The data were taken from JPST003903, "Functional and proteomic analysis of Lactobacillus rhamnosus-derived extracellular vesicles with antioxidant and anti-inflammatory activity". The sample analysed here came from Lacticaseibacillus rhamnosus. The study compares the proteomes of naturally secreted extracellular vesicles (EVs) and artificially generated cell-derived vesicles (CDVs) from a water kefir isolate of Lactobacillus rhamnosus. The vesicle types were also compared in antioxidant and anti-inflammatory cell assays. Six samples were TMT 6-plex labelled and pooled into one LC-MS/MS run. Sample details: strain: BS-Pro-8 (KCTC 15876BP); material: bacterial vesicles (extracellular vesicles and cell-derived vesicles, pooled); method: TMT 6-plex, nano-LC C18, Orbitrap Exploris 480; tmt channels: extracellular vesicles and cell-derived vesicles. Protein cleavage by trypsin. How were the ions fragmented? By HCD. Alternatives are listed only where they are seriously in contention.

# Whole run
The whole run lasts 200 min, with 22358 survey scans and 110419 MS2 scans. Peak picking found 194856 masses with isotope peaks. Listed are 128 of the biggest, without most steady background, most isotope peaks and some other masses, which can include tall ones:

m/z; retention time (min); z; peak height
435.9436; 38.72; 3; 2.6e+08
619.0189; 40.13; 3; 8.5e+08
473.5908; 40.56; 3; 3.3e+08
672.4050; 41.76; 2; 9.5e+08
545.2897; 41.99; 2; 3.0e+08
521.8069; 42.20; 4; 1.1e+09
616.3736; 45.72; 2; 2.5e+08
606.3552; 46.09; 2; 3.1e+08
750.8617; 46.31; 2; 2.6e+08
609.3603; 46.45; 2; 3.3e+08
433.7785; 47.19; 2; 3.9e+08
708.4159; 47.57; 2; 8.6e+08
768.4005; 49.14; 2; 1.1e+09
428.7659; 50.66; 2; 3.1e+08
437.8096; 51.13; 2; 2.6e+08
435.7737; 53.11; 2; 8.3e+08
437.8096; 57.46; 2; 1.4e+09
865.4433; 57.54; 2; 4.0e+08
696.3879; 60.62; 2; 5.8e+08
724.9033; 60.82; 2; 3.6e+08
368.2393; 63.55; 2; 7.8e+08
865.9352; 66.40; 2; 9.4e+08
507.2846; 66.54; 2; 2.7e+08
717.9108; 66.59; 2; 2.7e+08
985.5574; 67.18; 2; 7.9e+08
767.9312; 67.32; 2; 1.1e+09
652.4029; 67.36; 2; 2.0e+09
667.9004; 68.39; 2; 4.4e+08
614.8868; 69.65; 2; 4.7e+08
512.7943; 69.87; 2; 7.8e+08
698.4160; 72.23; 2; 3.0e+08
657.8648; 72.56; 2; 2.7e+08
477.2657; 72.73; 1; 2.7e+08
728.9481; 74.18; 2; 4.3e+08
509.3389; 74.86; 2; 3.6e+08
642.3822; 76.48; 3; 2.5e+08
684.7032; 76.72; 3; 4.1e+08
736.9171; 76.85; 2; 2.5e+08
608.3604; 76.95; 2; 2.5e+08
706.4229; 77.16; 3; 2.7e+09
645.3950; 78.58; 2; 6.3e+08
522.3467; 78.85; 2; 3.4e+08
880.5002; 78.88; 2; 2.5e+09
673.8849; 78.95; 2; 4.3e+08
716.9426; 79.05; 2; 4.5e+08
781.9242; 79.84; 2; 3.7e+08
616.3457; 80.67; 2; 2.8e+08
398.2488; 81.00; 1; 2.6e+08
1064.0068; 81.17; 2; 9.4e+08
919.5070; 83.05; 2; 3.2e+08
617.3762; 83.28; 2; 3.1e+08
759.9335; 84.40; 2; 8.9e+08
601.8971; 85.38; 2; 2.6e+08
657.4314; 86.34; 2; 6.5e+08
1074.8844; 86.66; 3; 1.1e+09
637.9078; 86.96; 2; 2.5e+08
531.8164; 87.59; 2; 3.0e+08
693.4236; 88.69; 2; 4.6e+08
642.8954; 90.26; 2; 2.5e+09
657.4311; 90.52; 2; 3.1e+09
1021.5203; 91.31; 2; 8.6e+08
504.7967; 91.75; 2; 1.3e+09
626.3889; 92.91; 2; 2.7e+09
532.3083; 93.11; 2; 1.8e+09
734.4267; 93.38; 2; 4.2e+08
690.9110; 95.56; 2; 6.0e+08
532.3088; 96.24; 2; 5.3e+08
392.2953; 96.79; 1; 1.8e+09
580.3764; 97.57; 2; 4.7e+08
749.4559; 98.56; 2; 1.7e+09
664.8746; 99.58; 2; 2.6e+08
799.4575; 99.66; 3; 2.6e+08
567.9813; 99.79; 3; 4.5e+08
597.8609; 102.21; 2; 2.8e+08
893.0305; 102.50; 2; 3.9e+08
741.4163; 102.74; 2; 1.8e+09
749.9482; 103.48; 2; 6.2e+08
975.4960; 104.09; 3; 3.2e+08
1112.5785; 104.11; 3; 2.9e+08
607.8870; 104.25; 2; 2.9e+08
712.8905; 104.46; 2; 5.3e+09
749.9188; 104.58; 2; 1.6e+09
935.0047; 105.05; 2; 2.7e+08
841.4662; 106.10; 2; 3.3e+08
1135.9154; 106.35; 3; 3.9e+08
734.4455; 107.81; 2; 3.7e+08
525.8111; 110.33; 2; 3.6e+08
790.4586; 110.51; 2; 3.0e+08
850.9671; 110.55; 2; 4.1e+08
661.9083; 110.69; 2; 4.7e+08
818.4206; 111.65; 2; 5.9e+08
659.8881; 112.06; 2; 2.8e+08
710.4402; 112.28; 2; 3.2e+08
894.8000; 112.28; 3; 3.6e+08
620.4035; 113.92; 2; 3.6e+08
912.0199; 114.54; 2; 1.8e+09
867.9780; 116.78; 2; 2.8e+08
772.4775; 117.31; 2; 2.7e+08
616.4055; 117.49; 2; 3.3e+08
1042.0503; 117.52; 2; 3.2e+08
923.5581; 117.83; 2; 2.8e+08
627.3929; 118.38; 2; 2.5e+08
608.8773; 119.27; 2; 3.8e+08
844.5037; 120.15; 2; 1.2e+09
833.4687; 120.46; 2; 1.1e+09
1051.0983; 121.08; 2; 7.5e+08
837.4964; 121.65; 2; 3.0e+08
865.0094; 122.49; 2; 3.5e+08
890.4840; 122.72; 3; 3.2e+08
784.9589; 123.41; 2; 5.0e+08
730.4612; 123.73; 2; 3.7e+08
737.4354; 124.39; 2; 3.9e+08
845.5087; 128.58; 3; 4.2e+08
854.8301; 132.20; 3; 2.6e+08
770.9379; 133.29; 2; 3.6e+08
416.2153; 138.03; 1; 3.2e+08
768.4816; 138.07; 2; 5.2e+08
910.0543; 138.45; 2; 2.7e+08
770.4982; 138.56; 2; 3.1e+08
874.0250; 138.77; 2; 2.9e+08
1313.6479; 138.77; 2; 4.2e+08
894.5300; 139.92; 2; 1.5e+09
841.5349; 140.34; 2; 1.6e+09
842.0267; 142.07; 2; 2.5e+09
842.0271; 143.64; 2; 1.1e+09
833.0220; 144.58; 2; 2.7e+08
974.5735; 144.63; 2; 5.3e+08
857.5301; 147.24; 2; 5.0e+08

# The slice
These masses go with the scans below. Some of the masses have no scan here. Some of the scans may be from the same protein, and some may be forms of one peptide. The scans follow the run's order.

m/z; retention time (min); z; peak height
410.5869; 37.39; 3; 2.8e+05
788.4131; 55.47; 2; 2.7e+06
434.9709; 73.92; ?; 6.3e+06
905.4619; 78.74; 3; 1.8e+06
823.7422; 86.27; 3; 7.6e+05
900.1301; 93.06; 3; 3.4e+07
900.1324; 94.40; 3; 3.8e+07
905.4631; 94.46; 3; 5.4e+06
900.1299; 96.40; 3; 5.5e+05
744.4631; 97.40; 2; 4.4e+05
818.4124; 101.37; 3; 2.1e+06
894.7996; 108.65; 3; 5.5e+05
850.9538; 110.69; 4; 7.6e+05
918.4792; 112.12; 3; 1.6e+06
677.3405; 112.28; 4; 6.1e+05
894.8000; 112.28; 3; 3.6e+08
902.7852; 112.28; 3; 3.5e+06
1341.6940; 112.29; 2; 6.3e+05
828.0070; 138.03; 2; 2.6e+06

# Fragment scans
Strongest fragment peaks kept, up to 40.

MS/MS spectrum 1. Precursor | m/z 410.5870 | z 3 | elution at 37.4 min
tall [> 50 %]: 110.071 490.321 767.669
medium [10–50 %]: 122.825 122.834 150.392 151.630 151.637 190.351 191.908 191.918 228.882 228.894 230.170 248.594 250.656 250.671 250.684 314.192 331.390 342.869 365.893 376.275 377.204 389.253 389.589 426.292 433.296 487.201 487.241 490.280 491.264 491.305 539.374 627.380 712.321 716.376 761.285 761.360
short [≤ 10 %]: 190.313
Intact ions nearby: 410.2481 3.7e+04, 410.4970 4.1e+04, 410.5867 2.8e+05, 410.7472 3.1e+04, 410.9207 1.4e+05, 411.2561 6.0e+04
Candidate: (+229.16)-M(+15.99)LIHGGK(+229.16), probability 99%
Protein: UDP-N-acetylglucosamine 1-carboxyvinyltransferase (murA, A0AB74I9L7)
Fragment annotation: 110.071 is imm H; 230.170 is intact tag; 314.192 is y4++; 376.275 is y1+; 377.204 is b1+; 389.253 is parent-CH4SO+++; 389.589 is parent-CH4SO+++ isotope; 426.292 is b2-CH4SO+; 433.296 is y2+; 490.321 is y3+; 539.374 is b3-CH4SO+; 627.380 is y4+

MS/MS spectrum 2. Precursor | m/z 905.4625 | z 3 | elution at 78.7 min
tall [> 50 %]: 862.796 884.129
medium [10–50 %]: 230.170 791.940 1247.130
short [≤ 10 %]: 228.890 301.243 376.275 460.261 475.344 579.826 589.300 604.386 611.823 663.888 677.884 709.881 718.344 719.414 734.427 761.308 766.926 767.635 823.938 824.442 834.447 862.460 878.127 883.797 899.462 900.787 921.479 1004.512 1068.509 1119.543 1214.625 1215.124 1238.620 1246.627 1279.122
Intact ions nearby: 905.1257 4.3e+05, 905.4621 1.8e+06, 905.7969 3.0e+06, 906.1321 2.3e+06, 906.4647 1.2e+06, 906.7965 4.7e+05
Candidate: (+229.16)-TEEEM(+15.99)K(+229.16)PVLDM(+15.99)SDDEVK(+229.16), probability 99%
Protein: Uncharacterized protein (BWR10_11775, A0A0E3CPJ0)
Fragment annotation: 230.170 is intact tag; 376.275 is y1+; 460.261 is b2+; 475.344 is y2+; 589.300 is b3+; 604.386 is y3+; 611.823 is b6++; 709.881 is b8++; 718.344 is b4+; 719.414 is y4+; 823.938 is b10++; 824.442 is b10++ isotope; 834.447 is y5+; 884.129 is parent-CH4SO+++; 899.462 is parent-H2O+++; 921.479 is y6+; 1004.512 is y7-CH4SO+; 1068.509 is y7+; 1119.543 is y15-NH3++

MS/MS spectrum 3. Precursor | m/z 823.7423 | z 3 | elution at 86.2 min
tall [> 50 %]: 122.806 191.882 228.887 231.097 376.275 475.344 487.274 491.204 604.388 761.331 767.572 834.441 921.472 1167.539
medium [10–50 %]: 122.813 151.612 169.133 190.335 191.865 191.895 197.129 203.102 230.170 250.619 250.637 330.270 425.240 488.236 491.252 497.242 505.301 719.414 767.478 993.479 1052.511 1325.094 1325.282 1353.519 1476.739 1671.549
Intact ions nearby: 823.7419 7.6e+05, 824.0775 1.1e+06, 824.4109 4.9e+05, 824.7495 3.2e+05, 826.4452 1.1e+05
Relative to scan 2, the neutral mass is about 245.16 Da lighter. Recurring here: scan 2's y1+, y2+, y3+, y4+, y5+ and y6+.
Candidate: TEEEM(+15.99)K(+229.16)PVLDMSDDEVK(+229.16), probability 99%
Protein: Uncharacterized protein (BWR10_11775, A0A0E3CPJ0)
Fragment annotation: 169.133 is int(PV-CO); 197.129 is int(PV); 203.102 is a2+; 230.170 is intact tag; 231.097 is b2+; 376.275 is y1+; 425.240 is int(PVLD); 475.344 is y2+; 488.236 is b6-H2O++; 497.242 is b6++; 505.301 is int(M(+15.99)K(+229.16)); 604.388 is y3+; 719.414 is y4+; 834.441 is y5+; 921.472 is y6+; 993.479 is b6+; 1052.511 is y7+; 1167.539 is y8+; 1476.739 is y11+

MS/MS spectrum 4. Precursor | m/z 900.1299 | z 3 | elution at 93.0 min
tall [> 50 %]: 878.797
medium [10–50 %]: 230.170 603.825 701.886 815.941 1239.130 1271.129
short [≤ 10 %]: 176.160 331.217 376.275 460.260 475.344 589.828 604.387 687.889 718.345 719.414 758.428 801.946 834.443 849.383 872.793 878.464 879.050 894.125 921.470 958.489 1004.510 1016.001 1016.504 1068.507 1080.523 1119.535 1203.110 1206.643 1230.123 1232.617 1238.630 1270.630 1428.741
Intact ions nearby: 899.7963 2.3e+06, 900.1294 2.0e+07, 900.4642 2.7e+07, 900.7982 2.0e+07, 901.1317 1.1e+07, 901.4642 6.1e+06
Against scan 2, this peptide measures about 16.00 Da lighter. Shared peaks include that scan's b4+, y1+, y2+, y3+, y4+, y5+, y6+ and y7+. Shifted by that mass, divided by the ion's charge: scan 2's b6++ to 603.825, b8++ to 701.886, b10++ to 815.941.
Candidate: (+229.16)-TEEEMK(+229.16)PVLDM(+15.99)SDDEVK(+229.16), probability 99%
Protein: Uncharacterized protein (BWR10_11775, A0A0E3CPJ0)
Fragment annotation: 230.170 is intact tag; 331.217 is b1+; 376.275 is y1+; 460.260 is b2+; 475.344 is y2+; 603.825 is b6++; 604.387 is y3+; 701.886 is b8++; 718.345 is b4+; 719.414 is y4+; 758.428 is b9++; 815.941 is b10++; 834.443 is y5+; 849.383 is b5+; 878.797 is parent-CH4SO+++; 894.125 is parent-H2O+++; 921.470 is y6+; 1004.510 is y7-CH4SO+; 1068.507 is y7+; 1119.535 is y8-CH4SO+; 1206.643 is b6+; 1232.617 is y9-CH4SO+; 1428.741 is y11-CH4SO+

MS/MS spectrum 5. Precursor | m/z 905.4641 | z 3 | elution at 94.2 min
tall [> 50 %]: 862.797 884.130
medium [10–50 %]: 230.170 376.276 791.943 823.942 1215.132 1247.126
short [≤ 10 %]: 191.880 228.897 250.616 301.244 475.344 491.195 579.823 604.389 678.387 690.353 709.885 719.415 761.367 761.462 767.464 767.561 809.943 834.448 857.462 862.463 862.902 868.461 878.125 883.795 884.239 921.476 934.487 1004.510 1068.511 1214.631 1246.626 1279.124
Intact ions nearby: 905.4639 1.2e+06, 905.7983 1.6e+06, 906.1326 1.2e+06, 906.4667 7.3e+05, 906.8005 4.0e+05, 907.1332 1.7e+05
Same precursor as scan 2, but 16 min later. Recurring here: that scan's b10++, y1+, y2+, y3+, y4+, y5+, y6+ and y7+.
Candidate: (+229.16)-TEEEM(+15.99)K(+229.16)PVLDM(+15.99)SDDEVK(+229.16), probability 90%
Protein: Uncharacterized protein (BWR10_11775, A0A0E3CPJ0)
Fragment annotation: 230.170 is intact tag; 376.276 is y1+; 475.344 is y2+; 604.389 is y3+; 709.885 is b8++; 719.415 is y4+; 823.942 is b10++; 834.448 is y5+; 884.130 is parent-CH4SO+++; 921.476 is y6+; 1004.510 is y7-CH4SO+; 1068.511 is y7+

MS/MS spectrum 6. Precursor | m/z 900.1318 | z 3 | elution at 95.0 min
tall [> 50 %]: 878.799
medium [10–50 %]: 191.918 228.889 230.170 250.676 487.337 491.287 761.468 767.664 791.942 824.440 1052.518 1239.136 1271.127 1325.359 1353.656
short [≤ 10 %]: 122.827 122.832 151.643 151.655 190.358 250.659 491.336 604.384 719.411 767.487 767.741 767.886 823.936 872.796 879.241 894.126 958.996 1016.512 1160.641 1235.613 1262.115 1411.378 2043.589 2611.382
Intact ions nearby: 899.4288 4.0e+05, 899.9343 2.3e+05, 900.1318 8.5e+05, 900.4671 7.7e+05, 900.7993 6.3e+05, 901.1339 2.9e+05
Relative to scan 2, the neutral mass is about 15.99 Da lighter. Recurring here: scan 2's b10++, y3+ and y4+. Shifted by that mass: scan 2's y7+ to 1052.518.
Candidate: (+229.16)-TEEEM(+15.99)K(+229.16)PVLDMSDDEVK(+229.16), probability 60% / another sequence or form, probability 40%
Protein: Uncharacterized protein (BWR10_11775, A0A0E3CPJ0), if the peptide is right
Fragment annotation: 230.170 is intact tag; 604.384 is y3+; 719.411 is y4+; 823.936 is b10++; 824.440 is b10++ isotope; 878.799 is parent-CH4SO+++; 894.126 is parent-H2O+++; 1052.518 is y7+

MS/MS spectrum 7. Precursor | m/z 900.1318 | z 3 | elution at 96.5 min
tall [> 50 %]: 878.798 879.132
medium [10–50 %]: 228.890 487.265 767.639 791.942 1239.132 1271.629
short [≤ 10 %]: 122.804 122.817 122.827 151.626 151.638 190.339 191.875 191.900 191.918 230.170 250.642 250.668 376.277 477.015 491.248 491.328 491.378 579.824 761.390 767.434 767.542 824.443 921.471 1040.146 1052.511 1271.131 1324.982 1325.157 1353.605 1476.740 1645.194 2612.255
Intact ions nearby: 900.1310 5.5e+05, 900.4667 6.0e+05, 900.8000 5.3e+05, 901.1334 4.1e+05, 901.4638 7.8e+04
Relative to scan 2, the neutral mass is about 15.99 Da lighter. Recurring here: scan 2's y1+ and y6+. Moved by the same mass: that scan's y7+ to 1052.511.
Candidate: (+229.16)-TEEEM(+15.99)K(+229.16)PVLDMSDDEVK(+229.16), probability 90%
Protein: Uncharacterized protein (BWR10_11775, A0A0E3CPJ0)
Fragment annotation: 230.170 is intact tag; 376.277 is y1+; 878.798 is parent-CH4SO+++; 879.132 is parent-CH4SO+++ isotope; 921.471 is y6+; 1052.511 is y7+; 1476.740 is y11+

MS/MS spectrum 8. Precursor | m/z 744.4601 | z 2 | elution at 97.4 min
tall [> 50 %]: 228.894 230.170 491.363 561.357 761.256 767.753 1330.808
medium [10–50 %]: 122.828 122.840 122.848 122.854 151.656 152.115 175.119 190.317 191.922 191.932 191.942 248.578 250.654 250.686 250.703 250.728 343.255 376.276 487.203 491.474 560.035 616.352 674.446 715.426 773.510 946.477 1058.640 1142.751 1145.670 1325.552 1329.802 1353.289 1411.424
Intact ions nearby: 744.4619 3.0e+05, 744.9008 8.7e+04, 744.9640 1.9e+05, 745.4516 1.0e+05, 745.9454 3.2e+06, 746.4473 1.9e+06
Candidate: (+229.16)-LSGEVVIGGAK(+229.16), probability 90%
Protein: UDP-N-acetylglucosamine 1-carboxyvinyltransferase (murA, A0AB74I9L7)
Fragment annotation: 230.170 is intact tag; 343.255 is b1+; 376.276 is y1+; 561.357 is y4+; 616.352 is b4+; 674.446 is y5+; 715.426 is b5+; 773.510 is y6+; 1058.640 is y9+; 1145.670 is y10+

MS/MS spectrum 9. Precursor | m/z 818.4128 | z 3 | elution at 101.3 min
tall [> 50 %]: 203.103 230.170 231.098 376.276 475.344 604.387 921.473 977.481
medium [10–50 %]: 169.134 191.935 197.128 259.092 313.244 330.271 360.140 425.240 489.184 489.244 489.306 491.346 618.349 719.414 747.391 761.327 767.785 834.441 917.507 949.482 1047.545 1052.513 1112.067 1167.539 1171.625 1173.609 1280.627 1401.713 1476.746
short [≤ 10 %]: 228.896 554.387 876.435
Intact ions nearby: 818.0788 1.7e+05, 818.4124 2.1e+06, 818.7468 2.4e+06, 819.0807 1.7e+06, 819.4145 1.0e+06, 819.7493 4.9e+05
Compared with scan 3, this peptide measures about 15.99 Da lighter. The peaks in common include that scan's y2+, y3+, y4+, y5+, y6+, y7+, y8+ and y11+. Moved by the same mass, divided by the ion's charge: scan 3's b6+ to 977.481, b6++ to 489.244.
Candidate: TEEEMK(+229.16)PVLDMSDDEVK(+229.16), probability 99%
Protein: Uncharacterized protein (BWR10_11775, A0A0E3CPJ0)
Fragment annotation: 169.134 is int(PV-CO); 197.128 is int(PV); 203.103 is a2+; 230.170 is intact tag; 231.098 is b2+; 259.092 is int(EE); 360.140 is b3+; 376.276 is y1+; 425.240 is int(PVLD); 475.344 is y2+; 489.184 is b4+; 489.244 is b6++; 489.306 is int(MK(+229.16)); 554.387 is int(K(+229.16)PV); 604.387 is y3+; 618.349 is int(EMK(+229.16)); 719.414 is y4+; 747.391 is int(EEMK(+229.16)); 834.441 is y5+; 917.507 is y12++; 921.473 is y6+; 949.482 is a6+; 977.481 is b6+; 1047.545 is y14++; 1052.513 is y7+; 1112.067 is y15++; 1167.539 is y8+; 1173.609 is b8+; 1280.627 is y9+; 1401.713 is b10+; 1476.746 is y11+

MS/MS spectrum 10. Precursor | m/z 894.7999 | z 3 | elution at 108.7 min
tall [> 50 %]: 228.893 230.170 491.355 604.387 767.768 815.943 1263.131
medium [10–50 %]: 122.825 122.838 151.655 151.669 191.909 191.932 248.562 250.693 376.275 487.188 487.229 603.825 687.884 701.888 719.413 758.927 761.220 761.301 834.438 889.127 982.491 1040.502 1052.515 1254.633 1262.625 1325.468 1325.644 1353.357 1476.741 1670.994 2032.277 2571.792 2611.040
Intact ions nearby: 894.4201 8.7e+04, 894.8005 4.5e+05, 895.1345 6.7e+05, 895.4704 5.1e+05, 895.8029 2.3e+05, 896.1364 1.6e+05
Relative to scan 9, this peptide measures about 229.16 Da heavier. Shared peaks include scan 9's y1+, y3+, y4+, y5+, y7+ and y11+. Moved by the same mass, divided by the ion's charge: scan 9's b6++ to 603.825.
Candidate: (+229.16)-TEEEMK(+229.16)PVLDMSDDEVK(+229.16), probability 90%
Protein: Uncharacterized protein (BWR10_11775, A0A0E3CPJ0)
Fragment annotation: 230.170 is intact tag; 376.275 is y1+; 603.825 is b6++; 604.387 is y3+; 701.888 is b8++; 719.413 is y4+; 815.943 is b10++; 834.438 is y5+; 889.127 is parent-NH3+++; 982.491 is b13++; 1052.515 is y7+; 1262.625 is y9-H2O+; 1476.741 is y11+

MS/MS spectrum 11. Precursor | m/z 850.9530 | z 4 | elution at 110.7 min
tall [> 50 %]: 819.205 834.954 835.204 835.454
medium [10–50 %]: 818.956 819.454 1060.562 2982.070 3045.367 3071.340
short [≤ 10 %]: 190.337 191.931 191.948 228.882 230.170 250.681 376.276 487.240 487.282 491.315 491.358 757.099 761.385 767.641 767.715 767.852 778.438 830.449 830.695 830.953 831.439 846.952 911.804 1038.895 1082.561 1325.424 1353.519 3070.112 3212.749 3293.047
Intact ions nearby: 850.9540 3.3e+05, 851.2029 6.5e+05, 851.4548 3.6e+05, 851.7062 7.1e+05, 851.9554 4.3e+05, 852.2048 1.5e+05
Candidate: (+229.16)-DTIK(+229.16)TEEEM(+15.99)K(+229.16)PVLDM(+15.99)SDDEVK(+229.16), probability 60% / another sequence or form, probability 40%
Protein: Uncharacterized protein (BWR10_11775, A0A0E3CPJ0), if the peptide is right
Fragment annotation: 230.170 is intact tag; 376.276 is y1+; 778.438 is b14+++; 834.954 is parent-CH4SO++++; 835.204 is parent-CH4SO++++ isotope; 835.454 is parent-CH4SO++++ 2nd isotope

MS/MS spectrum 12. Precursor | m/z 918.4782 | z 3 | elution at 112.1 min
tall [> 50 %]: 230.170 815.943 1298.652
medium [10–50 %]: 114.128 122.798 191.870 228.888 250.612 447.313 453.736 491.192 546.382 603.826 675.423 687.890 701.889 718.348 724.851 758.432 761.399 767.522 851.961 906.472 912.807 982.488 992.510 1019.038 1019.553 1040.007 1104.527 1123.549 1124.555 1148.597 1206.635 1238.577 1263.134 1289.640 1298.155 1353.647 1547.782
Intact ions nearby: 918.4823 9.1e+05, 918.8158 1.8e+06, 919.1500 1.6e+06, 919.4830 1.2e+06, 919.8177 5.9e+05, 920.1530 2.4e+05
Relative to scan 10, the neutral mass is about 71.03 Da heavier. Recurring here: scan 10's b6++, b8++, b10++ and b13++. Moved by the same mass: scan 10's y1+ to 447.313 (y2+ here), y3+ to 675.423 (y4+ here), y7+ to 1123.549 (y8+ here), y11+ to 1547.782 (y12+ here).
Candidate: (+229.16)-TEEEMK(+229.16)PVLDMSDDEVK(+229.16)A, probability 99%
Protein: Uncharacterized protein (BWR10_11775, A0A0E3CPJ0)
Fragment annotation: 230.170 is intact tag; 447.313 is y2+; 546.382 is y3+; 603.826 is b6++; 675.423 is y4+; 701.889 is b8++; 718.348 is b4+; 758.432 is b9++; 815.943 is b10++; 912.807 is parent-NH3+++; 982.488 is b13++; 992.510 is y7+; 1040.007 is b14++; 1104.527 is b15++; 1123.549 is y8+; 1124.555 is y8+ isotope; 1206.635 is b6+; 1238.577 is y9+; 1547.782 is y12+

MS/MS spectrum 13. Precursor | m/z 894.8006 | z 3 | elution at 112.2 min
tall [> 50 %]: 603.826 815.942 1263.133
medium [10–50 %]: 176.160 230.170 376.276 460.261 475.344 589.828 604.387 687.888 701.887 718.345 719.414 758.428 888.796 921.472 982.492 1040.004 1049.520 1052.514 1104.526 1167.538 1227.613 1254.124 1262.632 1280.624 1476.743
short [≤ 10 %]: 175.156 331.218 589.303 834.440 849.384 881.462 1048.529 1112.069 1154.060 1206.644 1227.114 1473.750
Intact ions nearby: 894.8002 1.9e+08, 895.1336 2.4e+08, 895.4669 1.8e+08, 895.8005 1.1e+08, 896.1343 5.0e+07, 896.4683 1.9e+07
Same precursor as scan 10, but 4 min later. Shared peaks include scan 10's b10++, b13++, y1+, y3+, y4+, y5+, y7+ and y11+.
Candidate: (+229.16)-TEEEMK(+229.16)PVLDMSDDEVK(+229.16), probability 99%
Protein: Uncharacterized protein (BWR10_11775, A0A0E3CPJ0)
Fragment annotation: 230.170 is intact tag; 331.218 is b1+; 376.276 is y1+; 460.261 is b2+; 475.344 is y2+; 589.303 is b3+; 603.826 is b6++; 604.387 is y3+; 701.887 is b8++; 718.345 is b4+; 719.414 is y4+; 758.428 is b9++; 815.942 is b10++; 834.440 is y5+; 849.384 is b5+; 881.462 is b11++; 888.796 is parent-H2O+++; 921.472 is y6+; 982.492 is b13++; 1040.004 is b14++; 1052.514 is y7+; 1104.526 is b15++; 1112.069 is y15++; 1154.060 is b16++; 1167.538 is y8+; 1206.644 is b6+; 1280.624 is y9+; 1476.743 is y11+

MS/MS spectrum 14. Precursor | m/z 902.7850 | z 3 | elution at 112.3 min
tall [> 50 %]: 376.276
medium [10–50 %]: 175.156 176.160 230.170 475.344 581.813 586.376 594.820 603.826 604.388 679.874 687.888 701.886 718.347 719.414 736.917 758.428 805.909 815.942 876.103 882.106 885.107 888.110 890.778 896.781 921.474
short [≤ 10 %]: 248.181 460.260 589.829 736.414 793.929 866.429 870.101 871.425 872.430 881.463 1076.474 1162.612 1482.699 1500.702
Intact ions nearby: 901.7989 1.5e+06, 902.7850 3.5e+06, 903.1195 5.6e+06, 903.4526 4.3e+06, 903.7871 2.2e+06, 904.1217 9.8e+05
Against scan 13, the neutral mass is about 23.95 Da heavier. The peaks in common include that scan's b8++, b9++, b10++, b11++, y1+, y2+, y3+ and y4+. Moved by the same mass: scan 13's y7+ to 1076.474, y11+ to 1500.702.
Candidate: (+229.16)-TEEEMK(+229.16)PVLDMSDDEVK(+229.16) with an aluminium ion in place of three protons (+23.958 Da) (unlocalised), probability 90%
Protein: Uncharacterized protein (BWR10_11775, A0A0E3CPJ0)
Fragment annotation: 230.170 is intact tag; 376.276 is y1+; 460.260 is b2+; 475.344 is y2+; 586.376 is y3-H2O+; 594.820 is b6-H2O++; 603.826 is b6++; 604.388 is y3+; 701.886 is b8++; 718.347 is b4+; 719.414 is y4+; 758.428 is b9++; 815.942 is b10++; 881.463 is b11++; 896.781 is parent-H2O+++; 1076.474 is y7+; 1482.699 is y11-H2O+; 1500.702 is y11+

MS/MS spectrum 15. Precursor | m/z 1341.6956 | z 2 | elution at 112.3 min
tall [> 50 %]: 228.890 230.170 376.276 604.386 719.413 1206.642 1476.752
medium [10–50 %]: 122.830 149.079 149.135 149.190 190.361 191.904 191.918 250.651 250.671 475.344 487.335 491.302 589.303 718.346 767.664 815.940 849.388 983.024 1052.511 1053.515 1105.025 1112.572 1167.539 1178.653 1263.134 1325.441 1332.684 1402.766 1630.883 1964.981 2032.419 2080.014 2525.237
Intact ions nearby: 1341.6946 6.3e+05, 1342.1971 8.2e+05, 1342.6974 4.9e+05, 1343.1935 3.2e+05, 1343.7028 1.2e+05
Same neutral mass as scan 10, in a different charge state, but 4 min later. The peaks in common include scan 10's b10++, y1+, y3+, y4+, y7+ and y11+.
Candidate: (+229.16)-TEEEMK(+229.16)PVLDMSDDEVK(+229.16), probability 99%
Protein: Uncharacterized protein (BWR10_11775, A0A0E3CPJ0)
Fragment annotation: 230.170 is intact tag; 376.276 is y1+; 475.344 is y2+; 589.303 is b3+; 604.386 is y3+; 718.346 is b4+; 719.413 is y4+; 815.940 is b10++; 849.388 is b5+; 983.024 is y13++; 1052.511 is y7+; 1053.515 is y7+ isotope; 1167.539 is y8+; 1178.653 is a6+; 1206.642 is b6+; 1332.684 is parent-H2O++; 1402.766 is b8+; 1476.752 is y11+; 1630.883 is b10+

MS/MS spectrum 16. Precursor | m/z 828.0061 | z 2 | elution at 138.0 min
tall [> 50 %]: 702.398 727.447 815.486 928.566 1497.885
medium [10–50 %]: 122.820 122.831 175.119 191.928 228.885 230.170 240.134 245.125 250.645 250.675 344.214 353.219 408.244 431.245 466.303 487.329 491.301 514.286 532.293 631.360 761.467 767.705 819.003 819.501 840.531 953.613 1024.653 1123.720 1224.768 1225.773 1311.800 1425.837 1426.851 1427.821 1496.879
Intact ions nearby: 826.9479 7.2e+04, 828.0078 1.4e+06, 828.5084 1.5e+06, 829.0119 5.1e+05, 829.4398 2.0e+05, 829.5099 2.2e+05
Candidate: (+229.16)-NSTVALIPAAILSR, probability 99%
Protein: UDP-N-acetylglucosamine 1-carboxyvinyltransferase (murA, A0AB74I9L7)
Fragment annotation: 175.119 is y1+; 230.170 is intact tag; 240.134 is int(PAA); 245.125 is y2-NH3+; 344.214 is b1+; 353.219 is int(IPAA); 431.245 is b2+; 466.303 is int(PAAIL); 514.286 is b3-H2O+; 532.293 is b3+; 631.360 is b4+; 702.398 is b5+; 727.447 is y7+; 815.486 is b6+; 819.003 is parent-H2O++; 819.501 is parent-NH3++; 840.531 is y8+; 928.566 is b7+; 953.613 is y9+; 1024.653 is y10+; 1123.720 is y11+; 1224.768 is y12+; 1225.773 is y12+ isotope; 1311.800 is y13+

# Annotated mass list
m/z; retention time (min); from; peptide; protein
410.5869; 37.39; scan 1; (+229.16)-M(+15.99)LIHGGK(+229.16); murA
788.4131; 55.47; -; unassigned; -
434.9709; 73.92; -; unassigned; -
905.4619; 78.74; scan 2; (+229.16)-TEEEM(+15.99)K(+229.16)PVLDM(+15.99)SDDEVK(+229.16); Uncharacterized protein (A0A0E3CPJ0)
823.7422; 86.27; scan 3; TEEEM(+15.99)K(+229.16)PVLDMSDDEVK(+229.16); Uncharacterized protein (A0A0E3CPJ0)
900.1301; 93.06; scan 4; (+229.16)-TEEEMK(+229.16)PVLDM(+15.99)SDDEVK(+229.16); Uncharacterized protein (A0A0E3CPJ0)
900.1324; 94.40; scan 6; (+229.16)-TEEEM(+15.99)K(+229.16)PVLDMSDDEVK(+229.16) (uncertain); Uncharacterized protein (A0A0E3CPJ0), if the peptide is right
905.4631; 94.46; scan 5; (+229.16)-TEEEM(+15.99)K(+229.16)PVLDM(+15.99)SDDEVK(+229.16); Uncharacterized protein (A0A0E3CPJ0)
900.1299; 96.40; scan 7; (+229.16)-TEEEM(+15.99)K(+229.16)PVLDMSDDEVK(+229.16); Uncharacterized protein (A0A0E3CPJ0)
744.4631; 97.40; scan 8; (+229.16)-LSGEVVIGGAK(+229.16); murA
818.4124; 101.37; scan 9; TEEEMK(+229.16)PVLDMSDDEVK(+229.16); Uncharacterized protein (A0A0E3CPJ0)
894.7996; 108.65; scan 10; (+229.16)-TEEEMK(+229.16)PVLDMSDDEVK(+229.16); Uncharacterized protein (A0A0E3CPJ0)
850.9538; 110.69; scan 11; (+229.16)-DTIK(+229.16)TEEEM(+15.99)K(+229.16)PVLDM(+15.99)SDDEVK(+229.16) (uncertain); Uncharacterized protein (A0A0E3CPJ0), if the peptide is right
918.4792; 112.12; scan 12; (+229.16)-TEEEMK(+229.16)PVLDMSDDEVK(+229.16)A; Uncharacterized protein (A0A0E3CPJ0)
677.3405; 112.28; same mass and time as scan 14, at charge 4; (+229.16)-TEEEMK(+229.16)PVLDMSDDEVK(+229.16) with an aluminium ion in place of three protons (+23.958 Da); the site is not settled; Uncharacterized protein (A0A0E3CPJ0)
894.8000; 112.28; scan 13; (+229.16)-TEEEMK(+229.16)PVLDMSDDEVK(+229.16); Uncharacterized protein (A0A0E3CPJ0)
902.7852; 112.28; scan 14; (+229.16)-TEEEMK(+229.16)PVLDMSDDEVK(+229.16), carrying an aluminium ion in place of three protons (+23.958 Da) at an undetermined site; Uncharacterized protein (A0A0E3CPJ0)
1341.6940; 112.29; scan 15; (+229.16)-TEEEMK(+229.16)PVLDMSDDEVK(+229.16); Uncharacterized protein (A0A0E3CPJ0)
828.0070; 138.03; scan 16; (+229.16)-NSTVALIPAAILSR; murA

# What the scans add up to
- Scans 1, 8 and 16: 3 peptides of UDP-N-acetylglucosamine 1-carboxyvinyltransferase (murA, A0AB74I9L7). These scans cover residues 4-10 and 12-36 of its 419 residues.
- Scans 2, 3, 4, 5, 7, 9, 10, 12, 13, 14 and 15: 2 peptides of Uncharacterized protein (BWR10_11775, A0A0E3CPJ0). These scans cover residues 48-65 of its 73 residues. Scans 6 and 11 may belong here too.